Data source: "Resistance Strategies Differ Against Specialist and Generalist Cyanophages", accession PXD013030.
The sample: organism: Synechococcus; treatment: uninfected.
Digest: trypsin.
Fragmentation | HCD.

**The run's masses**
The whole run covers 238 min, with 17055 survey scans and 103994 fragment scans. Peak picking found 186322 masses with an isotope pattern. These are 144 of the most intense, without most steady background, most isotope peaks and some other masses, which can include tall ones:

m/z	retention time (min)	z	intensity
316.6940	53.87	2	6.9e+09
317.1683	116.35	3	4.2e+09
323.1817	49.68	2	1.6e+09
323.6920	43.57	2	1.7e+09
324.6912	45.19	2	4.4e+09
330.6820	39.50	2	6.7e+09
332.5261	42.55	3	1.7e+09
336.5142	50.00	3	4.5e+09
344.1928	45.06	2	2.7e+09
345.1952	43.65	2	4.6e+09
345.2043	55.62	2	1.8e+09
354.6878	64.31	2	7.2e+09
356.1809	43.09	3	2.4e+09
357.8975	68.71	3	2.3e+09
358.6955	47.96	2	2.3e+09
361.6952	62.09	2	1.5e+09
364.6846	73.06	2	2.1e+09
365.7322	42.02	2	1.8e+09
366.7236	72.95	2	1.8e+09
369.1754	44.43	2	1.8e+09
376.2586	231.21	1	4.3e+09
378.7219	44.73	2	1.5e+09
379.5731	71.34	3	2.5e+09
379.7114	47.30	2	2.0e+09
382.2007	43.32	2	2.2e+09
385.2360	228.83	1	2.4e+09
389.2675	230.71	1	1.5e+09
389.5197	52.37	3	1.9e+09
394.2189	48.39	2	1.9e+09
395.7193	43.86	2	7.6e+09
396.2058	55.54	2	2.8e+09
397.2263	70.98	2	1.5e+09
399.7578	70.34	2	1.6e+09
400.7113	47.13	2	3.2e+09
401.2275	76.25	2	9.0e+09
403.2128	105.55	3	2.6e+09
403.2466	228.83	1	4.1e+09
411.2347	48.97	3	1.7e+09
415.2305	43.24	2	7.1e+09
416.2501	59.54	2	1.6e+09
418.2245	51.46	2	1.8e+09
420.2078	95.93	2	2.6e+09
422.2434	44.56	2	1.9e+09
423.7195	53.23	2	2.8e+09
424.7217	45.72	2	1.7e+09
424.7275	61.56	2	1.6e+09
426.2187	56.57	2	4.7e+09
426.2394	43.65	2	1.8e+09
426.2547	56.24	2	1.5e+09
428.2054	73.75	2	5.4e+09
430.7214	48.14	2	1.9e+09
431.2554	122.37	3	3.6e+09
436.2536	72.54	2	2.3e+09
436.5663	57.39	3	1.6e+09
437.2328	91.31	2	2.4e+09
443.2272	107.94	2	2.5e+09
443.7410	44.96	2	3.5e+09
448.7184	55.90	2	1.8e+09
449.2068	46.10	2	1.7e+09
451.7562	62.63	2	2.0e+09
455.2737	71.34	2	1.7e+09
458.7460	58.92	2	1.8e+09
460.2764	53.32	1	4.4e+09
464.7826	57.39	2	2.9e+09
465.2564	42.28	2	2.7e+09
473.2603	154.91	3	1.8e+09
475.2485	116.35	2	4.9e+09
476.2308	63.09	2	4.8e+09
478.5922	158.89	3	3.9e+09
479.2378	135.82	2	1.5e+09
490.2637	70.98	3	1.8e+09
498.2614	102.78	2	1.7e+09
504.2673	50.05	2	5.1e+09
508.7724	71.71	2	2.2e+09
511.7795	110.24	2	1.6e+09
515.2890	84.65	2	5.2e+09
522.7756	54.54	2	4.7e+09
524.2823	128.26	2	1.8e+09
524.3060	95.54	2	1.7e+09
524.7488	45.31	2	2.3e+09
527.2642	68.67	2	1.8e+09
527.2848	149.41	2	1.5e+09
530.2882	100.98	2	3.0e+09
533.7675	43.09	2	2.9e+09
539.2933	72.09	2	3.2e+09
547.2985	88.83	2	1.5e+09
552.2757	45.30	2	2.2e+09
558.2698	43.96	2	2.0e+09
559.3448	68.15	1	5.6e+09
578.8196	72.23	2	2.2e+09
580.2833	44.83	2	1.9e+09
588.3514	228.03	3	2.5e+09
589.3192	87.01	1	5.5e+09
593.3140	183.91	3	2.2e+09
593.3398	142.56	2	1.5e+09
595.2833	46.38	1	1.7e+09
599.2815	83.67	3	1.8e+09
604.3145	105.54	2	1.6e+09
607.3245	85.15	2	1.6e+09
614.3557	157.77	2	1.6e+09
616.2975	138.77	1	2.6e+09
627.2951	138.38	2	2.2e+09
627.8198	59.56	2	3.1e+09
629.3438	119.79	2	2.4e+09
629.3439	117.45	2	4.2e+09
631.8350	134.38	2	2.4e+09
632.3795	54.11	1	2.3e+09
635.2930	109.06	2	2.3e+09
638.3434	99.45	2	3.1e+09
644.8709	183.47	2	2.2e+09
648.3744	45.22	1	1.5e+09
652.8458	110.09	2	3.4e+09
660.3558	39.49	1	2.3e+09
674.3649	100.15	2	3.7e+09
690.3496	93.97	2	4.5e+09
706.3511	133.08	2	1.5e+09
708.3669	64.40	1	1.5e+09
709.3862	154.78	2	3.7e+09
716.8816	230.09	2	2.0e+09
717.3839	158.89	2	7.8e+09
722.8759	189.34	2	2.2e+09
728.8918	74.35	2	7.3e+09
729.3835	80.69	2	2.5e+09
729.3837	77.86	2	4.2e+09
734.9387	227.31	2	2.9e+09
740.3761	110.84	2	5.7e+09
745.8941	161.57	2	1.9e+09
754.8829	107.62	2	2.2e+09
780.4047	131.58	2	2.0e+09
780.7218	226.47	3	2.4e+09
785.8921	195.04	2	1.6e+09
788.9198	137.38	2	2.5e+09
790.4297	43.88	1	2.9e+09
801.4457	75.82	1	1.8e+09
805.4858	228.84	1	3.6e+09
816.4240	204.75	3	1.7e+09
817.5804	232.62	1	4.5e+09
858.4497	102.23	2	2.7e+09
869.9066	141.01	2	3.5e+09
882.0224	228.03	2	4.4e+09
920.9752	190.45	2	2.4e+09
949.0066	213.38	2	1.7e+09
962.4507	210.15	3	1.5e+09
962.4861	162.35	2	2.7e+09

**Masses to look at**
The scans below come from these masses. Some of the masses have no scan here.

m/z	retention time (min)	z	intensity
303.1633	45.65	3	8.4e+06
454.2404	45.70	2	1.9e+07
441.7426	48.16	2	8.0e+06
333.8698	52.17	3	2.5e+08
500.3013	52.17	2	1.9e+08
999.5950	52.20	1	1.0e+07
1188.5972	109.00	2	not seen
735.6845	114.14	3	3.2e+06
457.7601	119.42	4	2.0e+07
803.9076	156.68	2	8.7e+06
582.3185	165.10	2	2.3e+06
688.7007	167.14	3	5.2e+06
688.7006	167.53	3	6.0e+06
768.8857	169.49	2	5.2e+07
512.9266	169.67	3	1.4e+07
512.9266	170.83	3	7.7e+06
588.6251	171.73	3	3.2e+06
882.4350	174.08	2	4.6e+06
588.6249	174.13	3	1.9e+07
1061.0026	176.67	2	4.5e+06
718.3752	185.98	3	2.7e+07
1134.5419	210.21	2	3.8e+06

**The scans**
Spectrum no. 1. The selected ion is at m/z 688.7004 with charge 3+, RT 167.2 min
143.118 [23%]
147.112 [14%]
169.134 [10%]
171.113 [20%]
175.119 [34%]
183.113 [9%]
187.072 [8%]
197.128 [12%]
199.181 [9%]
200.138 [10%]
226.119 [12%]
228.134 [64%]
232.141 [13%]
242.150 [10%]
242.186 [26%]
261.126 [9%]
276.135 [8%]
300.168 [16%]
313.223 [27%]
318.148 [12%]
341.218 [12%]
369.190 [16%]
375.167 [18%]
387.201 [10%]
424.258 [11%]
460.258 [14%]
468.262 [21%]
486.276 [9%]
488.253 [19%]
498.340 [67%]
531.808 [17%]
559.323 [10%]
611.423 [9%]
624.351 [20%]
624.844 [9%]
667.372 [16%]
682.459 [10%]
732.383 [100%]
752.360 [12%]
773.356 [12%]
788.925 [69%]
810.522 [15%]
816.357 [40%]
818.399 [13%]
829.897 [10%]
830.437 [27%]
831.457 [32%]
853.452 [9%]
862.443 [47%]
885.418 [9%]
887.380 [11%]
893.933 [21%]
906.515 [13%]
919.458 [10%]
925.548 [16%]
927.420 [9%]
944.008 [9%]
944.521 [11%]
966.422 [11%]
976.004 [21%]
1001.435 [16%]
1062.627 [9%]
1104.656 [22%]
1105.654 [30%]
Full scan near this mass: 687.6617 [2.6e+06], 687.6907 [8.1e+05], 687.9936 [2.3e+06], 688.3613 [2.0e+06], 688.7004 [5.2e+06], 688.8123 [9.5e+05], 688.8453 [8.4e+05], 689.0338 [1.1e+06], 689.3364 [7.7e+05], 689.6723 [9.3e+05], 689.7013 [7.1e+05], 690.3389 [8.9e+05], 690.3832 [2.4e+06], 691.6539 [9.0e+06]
Call: LGGLM(ox)ISEGQHDQAIPLLR, 99%
Ions assigned:
- a2, 143.118
- b2, 171.113
- y1, 175.119
- internal EG, 187.072
- a3, 200.138
- b3, 228.134
- internal LM(ox), 261.126
- a4, 313.223
- internal GLM(ox), 318.148
- b4, 341.218
- internal GGLM(ox), 375.167
- b5-CH4SO, 424.258
- a5, 460.258
- b5, 488.253
- y4, 498.340
- y9(2+), 531.808
- y5, 611.423
- y11(2+), 624.351
- p-CH4SO(3+), 667.372
- y6, 682.459
- y13(2+), 732.383
- y14(2+), 788.925
- y7, 810.522
- y15(2+), 862.443
- y8, 925.548
- y18-CH4SO(2+), 944.008
- y18(2+), 976.004

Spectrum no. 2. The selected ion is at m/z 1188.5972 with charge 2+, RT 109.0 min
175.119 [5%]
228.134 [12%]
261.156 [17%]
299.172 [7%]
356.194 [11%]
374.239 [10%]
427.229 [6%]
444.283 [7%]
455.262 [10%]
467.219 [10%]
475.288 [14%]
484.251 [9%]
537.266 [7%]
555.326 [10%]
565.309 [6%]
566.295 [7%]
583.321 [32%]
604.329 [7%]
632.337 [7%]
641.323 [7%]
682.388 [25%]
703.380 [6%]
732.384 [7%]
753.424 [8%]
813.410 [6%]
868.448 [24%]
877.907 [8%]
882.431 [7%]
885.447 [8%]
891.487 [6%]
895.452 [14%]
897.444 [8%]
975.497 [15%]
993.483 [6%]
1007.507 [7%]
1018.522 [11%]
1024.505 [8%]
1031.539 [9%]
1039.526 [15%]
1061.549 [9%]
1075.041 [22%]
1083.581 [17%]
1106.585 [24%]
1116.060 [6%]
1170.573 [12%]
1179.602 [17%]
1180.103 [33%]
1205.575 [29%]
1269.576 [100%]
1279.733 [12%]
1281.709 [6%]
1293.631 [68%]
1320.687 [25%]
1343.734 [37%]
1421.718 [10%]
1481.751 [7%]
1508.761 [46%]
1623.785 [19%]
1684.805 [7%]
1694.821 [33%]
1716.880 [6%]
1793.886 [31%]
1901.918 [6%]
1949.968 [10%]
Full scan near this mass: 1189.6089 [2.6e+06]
Call: VQAGAGVVADSKPTAEYQETLNK, 90%
Ions assigned:
- b2, 228.134
- y2, 261.156
- b3, 299.172
- b4, 356.194
- y3, 374.239
- b5, 427.229
- b6-NH3, 467.219
- y4, 475.288
- b6, 484.251
- a7, 555.326
- b7-H2O, 565.309
- b7-NH3, 566.295
- b7, 583.321
- y5, 604.329
- b14-H2O(2+), 632.337
- b8, 682.388
- y6, 732.384
- b9, 753.424
- b10, 868.448
- y7, 895.452
- y16(2+), 897.444
- y18(2+), 975.497
- b20-NH3(2+), 993.483
- y8, 1024.505
- y20(2+), 1039.526
- y21(2+), 1075.041
- b12, 1083.581
- p-H2O(2+), 1179.602
- p-NH3(2+), 1180.103
- y11, 1293.631
- y12, 1421.718
- b16, 1481.751
- y13, 1508.761
- y14, 1623.785
- y15, 1694.821
- y16, 1793.886
- b19, 1901.918
- y18, 1949.968

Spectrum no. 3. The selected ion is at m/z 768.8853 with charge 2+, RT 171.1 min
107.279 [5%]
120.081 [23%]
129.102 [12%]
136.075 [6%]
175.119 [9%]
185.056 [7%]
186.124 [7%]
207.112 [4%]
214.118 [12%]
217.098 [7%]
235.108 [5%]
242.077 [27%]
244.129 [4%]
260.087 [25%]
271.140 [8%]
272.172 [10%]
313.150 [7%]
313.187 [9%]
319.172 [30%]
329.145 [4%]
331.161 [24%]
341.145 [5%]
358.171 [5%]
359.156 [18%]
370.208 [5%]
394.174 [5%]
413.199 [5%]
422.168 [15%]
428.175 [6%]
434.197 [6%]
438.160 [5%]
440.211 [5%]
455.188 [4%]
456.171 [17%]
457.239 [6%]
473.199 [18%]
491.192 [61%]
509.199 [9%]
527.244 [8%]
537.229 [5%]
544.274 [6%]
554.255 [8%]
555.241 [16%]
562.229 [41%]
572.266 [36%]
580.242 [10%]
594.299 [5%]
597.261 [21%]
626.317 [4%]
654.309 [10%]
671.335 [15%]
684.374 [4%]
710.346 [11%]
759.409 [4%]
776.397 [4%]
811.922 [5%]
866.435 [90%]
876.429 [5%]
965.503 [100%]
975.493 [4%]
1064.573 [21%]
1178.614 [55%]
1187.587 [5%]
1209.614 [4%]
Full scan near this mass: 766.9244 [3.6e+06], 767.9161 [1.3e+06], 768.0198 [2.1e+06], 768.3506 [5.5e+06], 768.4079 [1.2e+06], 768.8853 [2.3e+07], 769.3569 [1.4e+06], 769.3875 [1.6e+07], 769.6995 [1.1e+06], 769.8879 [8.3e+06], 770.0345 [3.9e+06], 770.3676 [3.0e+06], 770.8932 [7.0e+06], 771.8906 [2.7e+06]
Call: DSGVNVVVGLYDGSR, 99%
Ions assigned:
- Imm-Y, 136.075
- y1, 175.119
- b2-H2O, 185.056
- internal VN-CO, 186.124
- internal VN, 214.118
- b3-H2O, 242.077
- internal SGV, 244.129
- b3, 260.087
- internal GVN, 271.140
- internal VNV, 313.187
- y3, 319.172
- a4, 331.161
- b4-H2O, 341.145
- internal SGVN, 358.171
- b4, 359.156
- internal GVNV, 370.208
- y4, 434.197
- b5-H2O, 455.188
- b5-NH3, 456.171
- b5, 473.199
- a6, 544.274
- b6-H2O, 554.255
- b6-NH3, 555.241
- b6, 572.266
- y5, 597.261
- b7-NH3, 654.309
- b7, 671.335
- y6, 710.346
- y8, 866.435
- y9, 965.503
- y10, 1064.573
- y11, 1178.614

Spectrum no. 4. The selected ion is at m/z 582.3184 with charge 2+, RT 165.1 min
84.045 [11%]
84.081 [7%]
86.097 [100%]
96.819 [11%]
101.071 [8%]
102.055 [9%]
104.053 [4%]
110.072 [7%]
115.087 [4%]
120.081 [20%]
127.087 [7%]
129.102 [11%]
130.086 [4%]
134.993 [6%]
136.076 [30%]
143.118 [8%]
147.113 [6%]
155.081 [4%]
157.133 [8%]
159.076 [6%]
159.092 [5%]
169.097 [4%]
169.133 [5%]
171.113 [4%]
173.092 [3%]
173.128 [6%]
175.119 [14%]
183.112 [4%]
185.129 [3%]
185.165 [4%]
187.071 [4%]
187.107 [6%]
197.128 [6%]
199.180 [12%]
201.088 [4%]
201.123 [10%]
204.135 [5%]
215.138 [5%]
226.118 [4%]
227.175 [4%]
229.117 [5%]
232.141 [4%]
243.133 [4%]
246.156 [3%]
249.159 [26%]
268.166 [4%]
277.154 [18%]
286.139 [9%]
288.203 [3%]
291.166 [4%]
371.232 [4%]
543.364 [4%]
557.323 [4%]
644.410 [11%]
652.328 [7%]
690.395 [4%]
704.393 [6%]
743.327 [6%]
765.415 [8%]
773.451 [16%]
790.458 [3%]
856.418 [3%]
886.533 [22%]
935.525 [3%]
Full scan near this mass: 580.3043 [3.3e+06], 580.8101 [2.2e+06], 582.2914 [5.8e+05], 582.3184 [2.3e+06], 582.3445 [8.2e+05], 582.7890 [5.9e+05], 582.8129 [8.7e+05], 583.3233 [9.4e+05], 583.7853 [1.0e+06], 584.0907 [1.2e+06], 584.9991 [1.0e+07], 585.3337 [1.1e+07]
Call: LDGLLN(deam)FVSGK, 85%; or another sequence or form, 15%
Ions assigned:
- Imm-K-NH3, 84.081
- Imm-L/I, 86.097
- Imm-F, 120.081
- y1-H2O, 129.102
- y1-NH3, 130.086
- y1, 147.113
- y2-NH3, 187.107
- a2, 201.123
- y2, 204.135
- b2, 229.117
- b3, 286.139
- y3, 291.166
- y6, 652.328
- y7, 765.415
- y9, 935.525

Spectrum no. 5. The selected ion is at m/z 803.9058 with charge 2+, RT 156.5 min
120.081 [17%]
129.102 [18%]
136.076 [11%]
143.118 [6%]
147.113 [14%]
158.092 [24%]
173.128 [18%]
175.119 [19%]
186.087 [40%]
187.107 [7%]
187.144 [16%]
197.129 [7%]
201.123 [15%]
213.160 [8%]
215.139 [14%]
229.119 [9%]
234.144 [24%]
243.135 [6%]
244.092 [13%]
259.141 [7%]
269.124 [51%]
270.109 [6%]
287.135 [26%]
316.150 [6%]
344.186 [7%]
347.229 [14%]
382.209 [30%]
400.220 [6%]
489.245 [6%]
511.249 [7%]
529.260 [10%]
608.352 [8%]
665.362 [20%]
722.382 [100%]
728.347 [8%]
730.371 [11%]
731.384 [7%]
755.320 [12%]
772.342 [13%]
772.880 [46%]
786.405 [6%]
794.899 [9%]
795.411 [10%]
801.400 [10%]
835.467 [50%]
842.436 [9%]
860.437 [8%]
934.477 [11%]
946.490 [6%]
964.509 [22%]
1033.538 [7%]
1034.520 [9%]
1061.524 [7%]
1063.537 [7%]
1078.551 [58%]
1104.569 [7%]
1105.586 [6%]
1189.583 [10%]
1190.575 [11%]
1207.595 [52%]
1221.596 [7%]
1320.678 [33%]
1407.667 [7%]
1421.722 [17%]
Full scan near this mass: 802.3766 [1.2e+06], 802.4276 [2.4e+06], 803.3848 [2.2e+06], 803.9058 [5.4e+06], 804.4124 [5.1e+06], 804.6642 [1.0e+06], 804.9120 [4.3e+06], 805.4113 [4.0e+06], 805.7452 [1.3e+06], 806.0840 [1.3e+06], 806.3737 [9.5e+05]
Call: NATLENEIGGGGFLSK, 99%
Ions assigned:
- Imm-F, 120.081
- y1-H2O, 129.102
- y1, 147.113
- a2, 158.092
- internal LS-CO, 173.128
- b2, 186.087
- internal TL-CO, 187.144
- internal TL-H2O, 197.129
- internal LS, 201.123
- internal TL, 215.139
- y2, 234.144
- internal LE, 243.135
- internal EN, 244.092
- a3, 259.141
- b3-H2O, 269.124
- b3-NH3, 270.109
- b3, 287.135
- y3, 347.229
- b4-H2O, 382.209
- b4, 400.220
- b5-H2O, 511.249
- b5, 529.260
- y7, 665.362
- y8, 722.382
- b7-NH3, 755.320
- b7, 772.342
- p-H2O(2+), 794.899
- y9, 835.467
- y10-H2O, 946.490
- y10, 964.509
- y11-NH3, 1061.524
- y11, 1078.551
- y12-H2O, 1189.583
- y12-NH3, 1190.575
- y12, 1207.595
- y13, 1320.678
- y14, 1421.722

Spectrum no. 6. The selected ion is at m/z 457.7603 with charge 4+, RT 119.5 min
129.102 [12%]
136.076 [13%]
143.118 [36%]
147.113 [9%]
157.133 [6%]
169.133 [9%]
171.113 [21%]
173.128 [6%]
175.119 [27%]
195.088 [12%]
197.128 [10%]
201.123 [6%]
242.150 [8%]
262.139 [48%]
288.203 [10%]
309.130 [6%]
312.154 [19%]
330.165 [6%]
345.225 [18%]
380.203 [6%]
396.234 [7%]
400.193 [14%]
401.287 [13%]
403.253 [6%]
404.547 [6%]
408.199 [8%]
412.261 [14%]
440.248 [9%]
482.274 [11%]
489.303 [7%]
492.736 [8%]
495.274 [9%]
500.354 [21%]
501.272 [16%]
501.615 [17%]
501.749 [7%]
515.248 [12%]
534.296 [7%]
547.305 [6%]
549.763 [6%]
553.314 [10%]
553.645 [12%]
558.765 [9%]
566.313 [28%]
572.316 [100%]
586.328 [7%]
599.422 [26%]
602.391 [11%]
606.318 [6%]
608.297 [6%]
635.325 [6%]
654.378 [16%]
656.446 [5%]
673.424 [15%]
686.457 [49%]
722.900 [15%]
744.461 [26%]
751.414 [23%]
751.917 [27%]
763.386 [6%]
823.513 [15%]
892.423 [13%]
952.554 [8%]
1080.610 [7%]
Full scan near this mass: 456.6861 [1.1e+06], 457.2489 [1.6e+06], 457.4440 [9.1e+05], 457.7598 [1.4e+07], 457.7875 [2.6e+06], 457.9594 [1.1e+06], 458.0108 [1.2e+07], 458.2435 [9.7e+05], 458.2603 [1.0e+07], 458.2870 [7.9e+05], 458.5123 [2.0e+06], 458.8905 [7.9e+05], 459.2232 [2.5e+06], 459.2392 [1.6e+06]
Call: IGGVGHNLQEHSVVLIR, 99%
Ions assigned:
- a2, 143.118
- b2, 171.113
- y1, 175.119
- internal GH, 195.088
- internal LQ, 242.150
- y2, 288.203
- internal GHN, 309.130
- y3, 401.287
- y7-H2O(2+), 403.253
- internal VGHN, 408.199
- y7(2+), 412.261
- y12(3+), 482.274
- y4, 500.354
- y13(3+), 501.272
- y14(3+), 534.296
- y15(3+), 553.314
- y15(3+) M+1, 553.645
- y16(3+), 572.316
- y5, 599.422
- b7, 635.325
- y11(2+), 654.378
- y6, 686.457
- y12(2+), 722.900
- y13(2+), 751.414
- y13(2+) M+1, 751.917
- y7, 823.513
- y8, 952.554
- y9, 1080.610

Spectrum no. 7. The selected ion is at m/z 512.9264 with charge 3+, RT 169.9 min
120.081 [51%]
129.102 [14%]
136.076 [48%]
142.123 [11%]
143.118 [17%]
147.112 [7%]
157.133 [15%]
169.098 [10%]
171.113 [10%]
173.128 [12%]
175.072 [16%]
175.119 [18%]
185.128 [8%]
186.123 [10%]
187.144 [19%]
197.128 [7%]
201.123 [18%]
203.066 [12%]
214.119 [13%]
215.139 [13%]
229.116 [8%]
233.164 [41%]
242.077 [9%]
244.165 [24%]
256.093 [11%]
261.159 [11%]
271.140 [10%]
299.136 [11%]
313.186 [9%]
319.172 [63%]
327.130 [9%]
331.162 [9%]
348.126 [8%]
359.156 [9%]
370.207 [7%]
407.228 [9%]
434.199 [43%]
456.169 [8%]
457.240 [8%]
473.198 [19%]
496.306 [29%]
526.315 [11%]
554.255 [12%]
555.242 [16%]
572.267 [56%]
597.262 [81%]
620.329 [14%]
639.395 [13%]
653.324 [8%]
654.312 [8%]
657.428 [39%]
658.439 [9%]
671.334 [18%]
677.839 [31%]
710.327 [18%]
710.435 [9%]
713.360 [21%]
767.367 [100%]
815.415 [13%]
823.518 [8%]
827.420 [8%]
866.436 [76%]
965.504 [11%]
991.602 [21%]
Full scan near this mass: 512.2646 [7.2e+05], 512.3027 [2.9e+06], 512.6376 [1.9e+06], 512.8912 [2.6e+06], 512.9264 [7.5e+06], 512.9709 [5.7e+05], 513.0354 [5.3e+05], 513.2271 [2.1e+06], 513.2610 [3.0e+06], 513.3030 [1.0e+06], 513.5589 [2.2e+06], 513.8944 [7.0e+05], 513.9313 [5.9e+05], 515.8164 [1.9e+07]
Same neutral mass as scan 3, in a different charge state. Shared peaks include that scan's b6, b7, y1, y3, y4, y5, y8 and y9.
Call: DSGVNVVVGLYDGSR, 99%
Ions assigned:
- Imm-Y, 136.076
- internal GL-CO, 143.118
- internal GL, 171.113
- a2, 175.072
- y1, 175.119
- internal VN-CO, 186.123
- b2, 203.066
- internal VN, 214.119
- b3-H2O, 242.077
- internal GVN, 271.140
- y5(2+), 299.136
- internal VNV, 313.186
- y3, 319.172
- a4, 331.162
- b4, 359.156
- internal GVNV, 370.207
- y4, 434.199
- b5-NH3, 456.169
- b5, 473.198
- b6-H2O, 554.255
- b6-NH3, 555.242
- b6, 572.267
- y5, 597.262
- b7-H2O, 653.324
- b7-NH3, 654.312
- b7, 671.334
- y7, 767.367
- b9, 827.420
- y8, 866.436
- y9, 965.504

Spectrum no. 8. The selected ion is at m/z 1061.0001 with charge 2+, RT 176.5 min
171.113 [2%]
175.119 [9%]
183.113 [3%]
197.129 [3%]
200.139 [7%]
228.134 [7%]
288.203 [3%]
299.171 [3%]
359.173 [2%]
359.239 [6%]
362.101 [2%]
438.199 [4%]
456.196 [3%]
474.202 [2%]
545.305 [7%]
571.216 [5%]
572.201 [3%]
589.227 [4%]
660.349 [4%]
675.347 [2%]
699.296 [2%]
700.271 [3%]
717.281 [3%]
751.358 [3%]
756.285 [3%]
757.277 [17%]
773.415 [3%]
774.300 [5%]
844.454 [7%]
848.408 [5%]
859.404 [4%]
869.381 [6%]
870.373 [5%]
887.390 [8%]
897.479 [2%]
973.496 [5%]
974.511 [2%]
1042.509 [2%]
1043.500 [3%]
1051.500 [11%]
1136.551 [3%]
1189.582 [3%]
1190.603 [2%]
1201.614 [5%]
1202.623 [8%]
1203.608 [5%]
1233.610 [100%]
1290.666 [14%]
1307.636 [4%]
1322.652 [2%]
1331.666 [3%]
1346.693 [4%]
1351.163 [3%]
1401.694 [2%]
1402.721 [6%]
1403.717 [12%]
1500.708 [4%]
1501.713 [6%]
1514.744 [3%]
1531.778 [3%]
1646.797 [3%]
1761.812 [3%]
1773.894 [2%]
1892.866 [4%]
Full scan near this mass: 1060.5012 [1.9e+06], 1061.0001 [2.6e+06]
Call: QVMDDQGIPYEALDADAIR as its M+1 isotope, 99%
Ions assigned:
- internal GI, 171.113
- y1, 175.119
- a2, 200.139
- b2, 228.134
- y2, 288.203
- internal QGI, 299.171
- b3, 359.173
- y3, 359.239
- internal MDD, 362.101
- b4-H2O, 456.196
- b4, 474.202
- y5, 545.305
- b5-H2O, 571.216
- b5-NH3, 572.201
- b5, 589.227
- b6, 717.281
- b7-NH3, 757.277
- y7, 773.415
- b7, 774.300
- y8, 844.454
- b8-H2O, 869.381
- b8-NH3, 870.373
- b8, 887.390
- y9, 973.496
- p-H2O(2+), 1051.500
- y10, 1136.551
- y11, 1233.610
- y12, 1346.693
- y13, 1403.717
- y14-NH3, 1514.744
- y14, 1531.778
- y15, 1646.797
- y16, 1761.812
- y17, 1892.866

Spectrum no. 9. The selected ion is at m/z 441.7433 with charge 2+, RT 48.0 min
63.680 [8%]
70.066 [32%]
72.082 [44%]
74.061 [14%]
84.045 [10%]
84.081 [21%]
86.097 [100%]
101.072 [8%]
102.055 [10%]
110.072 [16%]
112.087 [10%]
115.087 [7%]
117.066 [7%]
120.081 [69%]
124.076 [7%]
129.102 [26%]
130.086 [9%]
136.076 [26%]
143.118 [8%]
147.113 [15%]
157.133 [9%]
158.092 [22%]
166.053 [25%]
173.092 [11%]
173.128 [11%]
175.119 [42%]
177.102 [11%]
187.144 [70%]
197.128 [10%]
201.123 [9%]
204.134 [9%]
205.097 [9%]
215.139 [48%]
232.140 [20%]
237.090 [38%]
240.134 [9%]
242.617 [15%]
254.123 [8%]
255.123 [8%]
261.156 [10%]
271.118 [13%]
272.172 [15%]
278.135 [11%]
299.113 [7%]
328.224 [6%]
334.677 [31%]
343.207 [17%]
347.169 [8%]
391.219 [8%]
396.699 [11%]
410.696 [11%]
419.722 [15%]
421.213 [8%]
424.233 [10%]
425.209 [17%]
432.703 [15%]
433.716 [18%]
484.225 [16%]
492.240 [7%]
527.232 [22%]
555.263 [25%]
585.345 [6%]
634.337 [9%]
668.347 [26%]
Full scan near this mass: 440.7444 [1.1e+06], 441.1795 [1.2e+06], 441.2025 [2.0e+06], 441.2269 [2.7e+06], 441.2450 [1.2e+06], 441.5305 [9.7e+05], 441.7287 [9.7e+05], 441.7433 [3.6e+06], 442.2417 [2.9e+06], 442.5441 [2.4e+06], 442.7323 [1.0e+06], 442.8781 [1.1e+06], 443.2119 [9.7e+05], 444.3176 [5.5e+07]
Call: TLLAHDGR, 99%
Ions assigned:
- a1, 74.061
- Imm-L/I, 86.097
- Imm-H, 110.072
- Imm-R-NH3, 112.087
- y1-NH3, 158.092
- y1, 175.119
- a2, 187.144
- b2-H2O, 197.128
- b2, 215.139
- y2, 232.140
- y4(2+), 242.617
- y5(2+), 278.135
- b3, 328.224
- y6(2+), 334.677
- y3, 347.169
- y7(2+), 391.219
- y4, 484.225
- y5, 555.263
- y6, 668.347

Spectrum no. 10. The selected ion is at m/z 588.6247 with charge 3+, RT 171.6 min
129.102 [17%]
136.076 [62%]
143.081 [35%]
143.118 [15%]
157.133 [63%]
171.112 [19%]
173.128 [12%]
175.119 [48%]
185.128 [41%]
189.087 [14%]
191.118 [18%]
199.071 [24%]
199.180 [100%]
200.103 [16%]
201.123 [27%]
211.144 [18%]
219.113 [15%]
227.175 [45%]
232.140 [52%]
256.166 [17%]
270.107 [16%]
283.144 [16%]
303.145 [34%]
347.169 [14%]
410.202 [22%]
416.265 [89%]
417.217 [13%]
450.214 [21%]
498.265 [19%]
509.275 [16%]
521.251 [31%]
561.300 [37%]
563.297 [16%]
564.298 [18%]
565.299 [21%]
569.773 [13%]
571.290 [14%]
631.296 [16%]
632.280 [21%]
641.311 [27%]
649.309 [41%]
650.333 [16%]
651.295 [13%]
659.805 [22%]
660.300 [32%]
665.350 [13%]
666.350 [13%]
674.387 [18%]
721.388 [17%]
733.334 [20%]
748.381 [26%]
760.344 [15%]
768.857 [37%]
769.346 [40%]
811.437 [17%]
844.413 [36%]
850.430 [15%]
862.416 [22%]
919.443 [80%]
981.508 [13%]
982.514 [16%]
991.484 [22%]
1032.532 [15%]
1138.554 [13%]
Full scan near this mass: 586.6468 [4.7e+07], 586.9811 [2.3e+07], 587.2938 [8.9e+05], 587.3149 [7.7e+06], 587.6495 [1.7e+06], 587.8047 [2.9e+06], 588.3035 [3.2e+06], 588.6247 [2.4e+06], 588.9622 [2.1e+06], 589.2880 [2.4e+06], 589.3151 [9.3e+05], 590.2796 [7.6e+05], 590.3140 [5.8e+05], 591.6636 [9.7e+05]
Call: LIAFYDDN(deam)HITIDGR, 90%
Ions assigned:
- Imm-Y, 136.076
- y1, 175.119
- a2, 199.180
- b2, 227.175
- y2, 232.140
- y3, 347.169
- y9(2+), 521.251
- y5, 561.300
- y11-H2O(2+), 651.295
- y11(2+), 660.300
- y6, 674.387
- y13-H2O(2+), 760.344
- y13(2+), 769.346
- y7, 811.437

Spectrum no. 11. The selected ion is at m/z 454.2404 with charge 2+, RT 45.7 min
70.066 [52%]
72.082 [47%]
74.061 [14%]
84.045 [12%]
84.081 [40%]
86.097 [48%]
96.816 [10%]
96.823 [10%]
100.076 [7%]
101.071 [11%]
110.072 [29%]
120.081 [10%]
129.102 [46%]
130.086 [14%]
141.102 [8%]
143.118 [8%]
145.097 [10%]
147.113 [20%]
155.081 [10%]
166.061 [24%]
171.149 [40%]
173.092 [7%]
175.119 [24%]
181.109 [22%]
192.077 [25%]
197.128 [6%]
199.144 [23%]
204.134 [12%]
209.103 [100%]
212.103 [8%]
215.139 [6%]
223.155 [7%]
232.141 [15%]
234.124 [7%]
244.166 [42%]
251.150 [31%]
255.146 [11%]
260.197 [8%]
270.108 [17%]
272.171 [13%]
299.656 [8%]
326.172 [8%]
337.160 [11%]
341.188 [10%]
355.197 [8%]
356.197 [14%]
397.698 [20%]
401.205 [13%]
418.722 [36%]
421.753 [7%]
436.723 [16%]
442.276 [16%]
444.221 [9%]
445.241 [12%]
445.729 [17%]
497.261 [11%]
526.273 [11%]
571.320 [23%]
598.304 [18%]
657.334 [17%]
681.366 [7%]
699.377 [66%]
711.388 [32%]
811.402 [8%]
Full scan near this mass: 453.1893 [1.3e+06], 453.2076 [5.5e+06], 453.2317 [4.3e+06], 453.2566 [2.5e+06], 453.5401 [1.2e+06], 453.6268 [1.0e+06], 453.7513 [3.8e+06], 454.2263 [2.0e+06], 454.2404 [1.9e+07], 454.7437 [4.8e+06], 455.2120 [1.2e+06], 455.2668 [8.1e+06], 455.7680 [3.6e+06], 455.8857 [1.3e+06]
Call: AHQEGLPR, 99%
Ions assigned:
- Imm-P, 70.066
- Imm-E-H2O, 84.045
- Imm-L/I, 86.097
- Imm-Q, 101.071
- Imm-H, 110.072
- y1, 175.119
- a2, 181.109
- b2, 209.103
- y2-NH3, 255.146
- y2, 272.171
- b3, 337.160
- y6-H2O(2+), 341.188
- y7(2+), 418.722
- y4, 442.276
- p-NH3(2+), 445.729
- y5, 571.320
- y6-H2O, 681.366
- y6, 699.377

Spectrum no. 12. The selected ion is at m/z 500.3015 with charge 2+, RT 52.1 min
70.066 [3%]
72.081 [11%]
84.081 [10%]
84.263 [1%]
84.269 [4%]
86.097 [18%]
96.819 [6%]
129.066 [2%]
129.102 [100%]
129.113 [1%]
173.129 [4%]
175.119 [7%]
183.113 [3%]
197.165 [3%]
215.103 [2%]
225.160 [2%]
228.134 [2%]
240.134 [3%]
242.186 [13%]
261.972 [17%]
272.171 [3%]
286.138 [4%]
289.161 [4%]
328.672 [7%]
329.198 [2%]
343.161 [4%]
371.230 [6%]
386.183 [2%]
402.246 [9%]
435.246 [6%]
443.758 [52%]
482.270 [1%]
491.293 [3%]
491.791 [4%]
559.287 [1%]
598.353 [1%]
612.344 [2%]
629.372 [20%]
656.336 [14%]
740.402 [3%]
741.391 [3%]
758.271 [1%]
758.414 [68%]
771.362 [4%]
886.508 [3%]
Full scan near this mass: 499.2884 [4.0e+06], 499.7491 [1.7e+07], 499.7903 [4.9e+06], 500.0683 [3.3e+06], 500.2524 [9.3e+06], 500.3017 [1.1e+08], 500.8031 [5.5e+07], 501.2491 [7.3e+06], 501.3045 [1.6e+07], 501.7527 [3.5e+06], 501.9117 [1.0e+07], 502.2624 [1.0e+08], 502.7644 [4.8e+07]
Call: IKEQVLNR, 99%
Ions assigned:
- Imm-V, 72.081
- Imm-K-NH3, 84.081
- Imm-L/I, 86.097
- Imm-R, 129.113
- y1, 175.119
- b2-NH3, 225.160
- internal QV, 228.134
- b2, 242.186
- y2, 289.161
- b3, 371.230
- y3, 402.246
- y7-NH3(2+), 435.246
- y7(2+), 443.758
- p-H2O(2+), 491.293
- p-NH3(2+), 491.791
- b5, 598.353
- y5-NH3, 612.344
- y5, 629.372
- y6-H2O, 740.402
- y6-NH3, 741.391
- y6, 758.414
- y7, 886.508

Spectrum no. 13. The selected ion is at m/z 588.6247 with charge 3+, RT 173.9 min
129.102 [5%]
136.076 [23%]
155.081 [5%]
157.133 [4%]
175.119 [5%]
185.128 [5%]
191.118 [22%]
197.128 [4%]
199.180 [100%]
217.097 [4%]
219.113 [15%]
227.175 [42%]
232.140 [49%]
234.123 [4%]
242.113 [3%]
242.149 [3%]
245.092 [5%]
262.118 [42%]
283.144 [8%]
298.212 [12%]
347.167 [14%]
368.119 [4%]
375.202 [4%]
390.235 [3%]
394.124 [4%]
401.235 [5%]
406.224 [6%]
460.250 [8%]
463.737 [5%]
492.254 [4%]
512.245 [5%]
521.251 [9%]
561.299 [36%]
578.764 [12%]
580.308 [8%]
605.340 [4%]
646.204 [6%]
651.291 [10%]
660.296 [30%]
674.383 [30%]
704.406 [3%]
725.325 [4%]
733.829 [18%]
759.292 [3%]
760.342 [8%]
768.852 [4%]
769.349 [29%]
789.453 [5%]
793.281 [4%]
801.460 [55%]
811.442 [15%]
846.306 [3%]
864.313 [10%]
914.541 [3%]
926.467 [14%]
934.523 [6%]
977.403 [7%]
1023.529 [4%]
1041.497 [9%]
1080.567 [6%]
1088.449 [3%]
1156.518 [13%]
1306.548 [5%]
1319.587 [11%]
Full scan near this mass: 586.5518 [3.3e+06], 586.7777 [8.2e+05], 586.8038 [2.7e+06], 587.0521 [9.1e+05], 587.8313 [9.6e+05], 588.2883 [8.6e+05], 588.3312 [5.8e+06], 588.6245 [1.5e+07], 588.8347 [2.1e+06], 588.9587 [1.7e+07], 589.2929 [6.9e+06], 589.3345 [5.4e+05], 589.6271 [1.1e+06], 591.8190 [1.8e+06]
The same precursor as scan 10, but 2 min later. Recurring here: scan 10's y2, y3, y5, y6, y7, y9(2+), y11(2+) and y13(2+).
Call: LIAFYDDN(deam)HITIDGR, 99%
Ions assigned:
- Imm-Y, 136.076
- internal IA-CO, 157.133
- y1, 175.119
- internal IA, 185.128
- internal AF-CO, 191.118
- a2, 199.180
- internal AF, 219.113
- b2, 227.175
- y2, 232.140
- b3, 298.212
- y3, 347.167
- internal DN(deam)H, 368.119
- internal YDD, 394.124
- y7(2+), 406.224
- y4, 460.250
- y8(2+), 463.737
- y9-H2O(2+), 512.245
- y9(2+), 521.251
- y5, 561.299
- y10(2+), 578.764
- y11-H2O(2+), 651.291
- y11(2+), 660.296
- y6, 674.383
- y12(2+), 733.829
- y13-H2O(2+), 760.342
- y13(2+), 769.349
- y7, 811.442
- y8, 926.467
- y9, 1041.497
- y10, 1156.518
- y11, 1319.587

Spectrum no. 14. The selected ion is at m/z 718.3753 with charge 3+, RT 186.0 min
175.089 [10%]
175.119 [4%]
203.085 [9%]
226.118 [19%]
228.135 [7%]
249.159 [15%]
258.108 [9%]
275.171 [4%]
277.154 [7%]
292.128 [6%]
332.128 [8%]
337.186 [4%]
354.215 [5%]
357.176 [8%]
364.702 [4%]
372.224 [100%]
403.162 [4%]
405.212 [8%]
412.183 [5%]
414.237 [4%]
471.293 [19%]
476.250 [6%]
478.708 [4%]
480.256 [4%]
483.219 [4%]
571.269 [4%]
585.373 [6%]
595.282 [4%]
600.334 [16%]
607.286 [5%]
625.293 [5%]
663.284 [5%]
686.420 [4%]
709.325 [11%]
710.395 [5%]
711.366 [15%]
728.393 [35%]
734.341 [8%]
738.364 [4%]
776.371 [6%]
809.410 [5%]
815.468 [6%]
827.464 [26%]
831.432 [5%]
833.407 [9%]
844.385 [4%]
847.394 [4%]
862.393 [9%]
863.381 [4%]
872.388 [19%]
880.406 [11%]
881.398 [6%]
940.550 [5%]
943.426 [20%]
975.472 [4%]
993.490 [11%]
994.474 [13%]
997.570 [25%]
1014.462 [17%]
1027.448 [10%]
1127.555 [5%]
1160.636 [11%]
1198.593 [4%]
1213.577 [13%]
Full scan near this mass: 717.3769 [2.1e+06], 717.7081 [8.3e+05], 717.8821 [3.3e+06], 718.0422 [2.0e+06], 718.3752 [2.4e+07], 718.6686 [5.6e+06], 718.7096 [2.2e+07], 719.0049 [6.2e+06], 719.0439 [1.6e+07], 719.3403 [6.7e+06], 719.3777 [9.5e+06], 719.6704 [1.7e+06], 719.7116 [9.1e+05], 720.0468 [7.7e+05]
Call: IYQASTSELYGLVQEVPQK, 99%
Ions assigned:
- internal PQ, 226.118
- internal VQ, 228.135
- a2, 249.159
- internal QE, 258.108
- y2, 275.171
- b2, 277.154
- internal YQ, 292.128
- y3-H2O, 354.215
- internal VQE, 357.176
- y6(2+), 364.702
- y3, 372.224
- b3, 405.212
- y7(2+), 414.237
- y4, 471.293
- b4, 476.250
- y5, 600.334
- y6-H2O, 710.395
- y6-NH3, 711.366
- y6, 728.393
- b7-NH3, 734.341
- y7, 827.464
- b8-H2O, 862.393
- b8-NH3, 863.381
- b8, 880.406
- y8, 940.550
- b9-H2O, 975.472
- b9, 993.490
- y9, 997.570
- y10, 1160.636
- b11, 1213.577

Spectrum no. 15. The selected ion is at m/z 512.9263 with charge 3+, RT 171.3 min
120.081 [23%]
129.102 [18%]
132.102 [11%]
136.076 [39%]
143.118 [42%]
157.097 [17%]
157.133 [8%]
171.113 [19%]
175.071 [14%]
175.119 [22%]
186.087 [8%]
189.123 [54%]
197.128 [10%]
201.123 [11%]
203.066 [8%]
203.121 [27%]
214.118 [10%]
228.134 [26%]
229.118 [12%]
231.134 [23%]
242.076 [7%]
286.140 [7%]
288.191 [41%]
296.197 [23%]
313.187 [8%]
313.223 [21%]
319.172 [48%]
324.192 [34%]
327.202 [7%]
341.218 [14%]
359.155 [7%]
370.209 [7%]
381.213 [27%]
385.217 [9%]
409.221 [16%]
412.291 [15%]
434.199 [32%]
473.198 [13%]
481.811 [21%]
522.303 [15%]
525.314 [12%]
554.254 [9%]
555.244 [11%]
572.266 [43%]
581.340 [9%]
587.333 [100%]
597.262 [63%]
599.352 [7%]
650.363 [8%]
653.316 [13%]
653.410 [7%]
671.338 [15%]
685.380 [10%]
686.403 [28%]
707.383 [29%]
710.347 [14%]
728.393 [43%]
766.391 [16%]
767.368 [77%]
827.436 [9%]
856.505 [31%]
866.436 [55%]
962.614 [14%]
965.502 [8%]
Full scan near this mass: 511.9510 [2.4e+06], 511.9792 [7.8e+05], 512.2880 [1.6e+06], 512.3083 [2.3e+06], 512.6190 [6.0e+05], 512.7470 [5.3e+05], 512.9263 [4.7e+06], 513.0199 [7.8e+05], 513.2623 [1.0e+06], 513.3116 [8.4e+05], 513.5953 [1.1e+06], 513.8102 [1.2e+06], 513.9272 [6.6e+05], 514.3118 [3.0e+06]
The same precursor as scan 7. The peaks in common include that scan's b7, y1, y3, y4, y5, y7, y8 and y9.
Call: DSGVNVVVGLYDGSR, 99%
Ions assigned:
- Imm-Y, 136.076
- a2, 175.071
- y1, 175.119
- b2, 203.066
- b3-H2O, 242.076
- internal VNV, 313.187
- y3, 319.172
- b4, 359.155
- internal GVNV, 370.209
- y4, 434.199
- b5, 473.198
- b6-H2O, 554.254
- b6-NH3, 555.244
- b6, 572.266
- y5, 597.262
- b7, 671.338
- y6, 710.347
- y7, 767.368
- y8, 866.436
- y9, 965.502
Further peaks fit a co-eluting peptide: RLDLTEVGQLSFR [z=3] - b3 385.217, y3 409.221, y4 522.303, b5 599.352, y5 650.363, y6 707.383, b6 728.393

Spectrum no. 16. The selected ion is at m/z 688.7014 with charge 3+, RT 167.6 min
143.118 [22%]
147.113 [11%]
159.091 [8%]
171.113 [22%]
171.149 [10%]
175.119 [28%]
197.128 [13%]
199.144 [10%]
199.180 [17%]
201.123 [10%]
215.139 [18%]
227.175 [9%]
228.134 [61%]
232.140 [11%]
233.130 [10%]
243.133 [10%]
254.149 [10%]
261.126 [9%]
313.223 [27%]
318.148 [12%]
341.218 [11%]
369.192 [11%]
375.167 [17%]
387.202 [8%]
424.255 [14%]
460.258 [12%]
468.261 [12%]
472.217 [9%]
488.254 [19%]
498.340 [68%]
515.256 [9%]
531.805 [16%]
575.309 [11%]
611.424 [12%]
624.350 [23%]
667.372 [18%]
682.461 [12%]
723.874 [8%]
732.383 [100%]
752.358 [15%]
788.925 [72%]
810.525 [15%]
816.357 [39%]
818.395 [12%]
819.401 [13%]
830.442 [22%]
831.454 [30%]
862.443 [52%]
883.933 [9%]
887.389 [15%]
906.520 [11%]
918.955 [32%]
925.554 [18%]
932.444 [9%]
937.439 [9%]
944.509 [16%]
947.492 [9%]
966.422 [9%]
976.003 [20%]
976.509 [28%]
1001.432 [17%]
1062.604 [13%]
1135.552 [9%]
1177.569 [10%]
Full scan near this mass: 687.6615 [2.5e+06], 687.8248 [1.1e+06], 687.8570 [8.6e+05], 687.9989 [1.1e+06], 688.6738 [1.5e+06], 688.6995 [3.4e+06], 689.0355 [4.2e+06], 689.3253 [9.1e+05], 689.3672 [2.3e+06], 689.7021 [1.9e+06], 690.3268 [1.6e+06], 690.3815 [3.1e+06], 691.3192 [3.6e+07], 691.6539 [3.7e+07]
The same precursor as scan 1 and at about the same time. Shared peaks include scan 1's y7, y8, y9(2+), y11(2+), y13(2+), y14(2+), y15(2+) and y18(2+).
Call: LGGLM(ox)ISEGQHDQAIPLLR, 99%
Ions assigned:
- a2, 143.118
- b2, 171.113
- y1, 175.119
- internal LL-CO, 199.180
- internal IS, 201.123
- internal LL, 227.175
- b3, 228.134
- internal LM(ox)-CO, 233.130
- internal LM(ox), 261.126
- a4, 313.223
- internal GLM(ox), 318.148
- b4, 341.218
- internal GGLM(ox), 375.167
- b5-CH4SO, 424.255
- a5, 460.258
- b5, 488.254
- y4, 498.340
- y9(2+), 531.805
- y5, 611.424
- y11(2+), 624.350
- p-CH4SO(3+), 667.372
- y6, 682.461
- y13-NH3(2+), 723.874
- y13(2+), 732.383
- y14(2+), 788.925
- y7, 810.525
- y15-CH4SO(2+), 830.442
- y15(2+), 862.443
- y8, 925.554
- y17(2+), 947.492
- y18(2+), 976.003
- y18(2+) M+1, 976.509
- y9, 1062.604

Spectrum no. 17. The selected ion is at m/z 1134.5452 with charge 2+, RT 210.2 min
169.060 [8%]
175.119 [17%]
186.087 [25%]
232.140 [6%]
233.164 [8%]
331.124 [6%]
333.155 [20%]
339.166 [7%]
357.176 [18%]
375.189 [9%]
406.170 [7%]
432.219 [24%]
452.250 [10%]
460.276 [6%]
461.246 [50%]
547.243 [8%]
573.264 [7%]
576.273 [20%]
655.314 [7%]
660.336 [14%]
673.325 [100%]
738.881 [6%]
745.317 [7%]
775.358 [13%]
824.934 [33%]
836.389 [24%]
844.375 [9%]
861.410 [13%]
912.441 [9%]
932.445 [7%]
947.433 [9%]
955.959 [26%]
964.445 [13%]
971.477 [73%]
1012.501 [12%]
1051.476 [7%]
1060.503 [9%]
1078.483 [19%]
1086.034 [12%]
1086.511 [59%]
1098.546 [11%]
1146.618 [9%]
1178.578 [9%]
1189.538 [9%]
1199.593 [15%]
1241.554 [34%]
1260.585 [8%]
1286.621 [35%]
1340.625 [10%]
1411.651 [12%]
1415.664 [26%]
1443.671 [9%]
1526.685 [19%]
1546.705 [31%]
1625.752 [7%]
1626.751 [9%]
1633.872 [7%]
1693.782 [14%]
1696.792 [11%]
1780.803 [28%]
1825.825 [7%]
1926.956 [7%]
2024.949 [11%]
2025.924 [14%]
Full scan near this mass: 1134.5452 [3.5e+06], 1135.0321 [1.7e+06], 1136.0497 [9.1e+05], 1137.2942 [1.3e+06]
Call: ISSSISFMESIDPVDLDGAER, 90%
Ions assigned:
- y1, 175.119
- b4-H2O, 357.176
- b4, 375.189
- y4, 432.219
- y5, 547.243
- y6, 660.336
- y7, 775.358
- b9-H2O, 964.445
- y9, 971.477
- b10-H2O, 1051.476
- y10, 1086.511
- y11, 1199.593
- y12, 1286.621
- y13, 1415.664
- y14, 1546.705
- y15, 1693.782
- y16, 1780.803

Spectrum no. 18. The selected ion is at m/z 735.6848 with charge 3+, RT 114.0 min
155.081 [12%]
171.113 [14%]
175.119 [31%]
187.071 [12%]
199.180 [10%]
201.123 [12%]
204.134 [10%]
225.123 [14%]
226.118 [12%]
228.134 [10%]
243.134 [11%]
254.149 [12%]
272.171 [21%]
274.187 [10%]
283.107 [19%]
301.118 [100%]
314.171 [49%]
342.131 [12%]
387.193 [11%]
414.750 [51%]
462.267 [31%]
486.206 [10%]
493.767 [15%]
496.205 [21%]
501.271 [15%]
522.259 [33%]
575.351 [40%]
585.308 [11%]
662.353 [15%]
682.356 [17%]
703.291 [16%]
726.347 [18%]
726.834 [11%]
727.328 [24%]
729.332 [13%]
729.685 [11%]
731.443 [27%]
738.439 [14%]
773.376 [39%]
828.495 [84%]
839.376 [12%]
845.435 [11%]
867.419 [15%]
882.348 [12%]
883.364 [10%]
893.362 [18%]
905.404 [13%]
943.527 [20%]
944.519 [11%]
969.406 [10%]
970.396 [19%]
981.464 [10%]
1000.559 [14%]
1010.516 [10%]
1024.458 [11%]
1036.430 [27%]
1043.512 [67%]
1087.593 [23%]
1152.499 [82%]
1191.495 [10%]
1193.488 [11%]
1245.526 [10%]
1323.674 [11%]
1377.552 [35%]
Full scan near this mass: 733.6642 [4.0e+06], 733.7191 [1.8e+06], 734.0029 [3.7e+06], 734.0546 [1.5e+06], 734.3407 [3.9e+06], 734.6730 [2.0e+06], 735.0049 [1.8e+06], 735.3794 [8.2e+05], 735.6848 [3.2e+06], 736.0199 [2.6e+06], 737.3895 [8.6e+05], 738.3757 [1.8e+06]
Call: no confident match

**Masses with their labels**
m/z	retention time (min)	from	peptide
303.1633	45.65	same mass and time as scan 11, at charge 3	AHQEGLPR
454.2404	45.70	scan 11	AHQEGLPR
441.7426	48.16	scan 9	TLLAHDGR
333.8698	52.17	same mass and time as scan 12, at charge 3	IKEQVLNR
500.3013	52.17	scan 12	IKEQVLNR
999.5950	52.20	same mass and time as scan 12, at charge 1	IKEQVLNR
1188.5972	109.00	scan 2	VQAGAGVVADSKPTAEYQETLNK
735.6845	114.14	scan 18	unassigned
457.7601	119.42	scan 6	IGGVGHNLQEHSVVLIR
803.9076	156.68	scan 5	NATLENEIGGGGFLSK
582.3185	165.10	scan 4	LDGLLN(deam)FVSGK
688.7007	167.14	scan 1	LGGLM(ox)ISEGQHDQAIPLLR
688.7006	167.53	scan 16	LGGLM(ox)ISEGQHDQAIPLLR
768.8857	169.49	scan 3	DSGVNVVVGLYDGSR
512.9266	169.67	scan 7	DSGVNVVVGLYDGSR
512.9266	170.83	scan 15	DSGVNVVVGLYDGSR
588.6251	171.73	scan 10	LIAFYDDN(deam)HITIDGR
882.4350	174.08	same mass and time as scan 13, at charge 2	LIAFYDDN(deam)HITIDGR
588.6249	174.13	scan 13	LIAFYDDN(deam)HITIDGR
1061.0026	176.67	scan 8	QVMDDQGIPYEALDADAIR as its M+1 isotope
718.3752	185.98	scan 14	IYQASTSELYGLVQEVPQK
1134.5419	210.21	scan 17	ISSSISFMESIDPVDLDGAER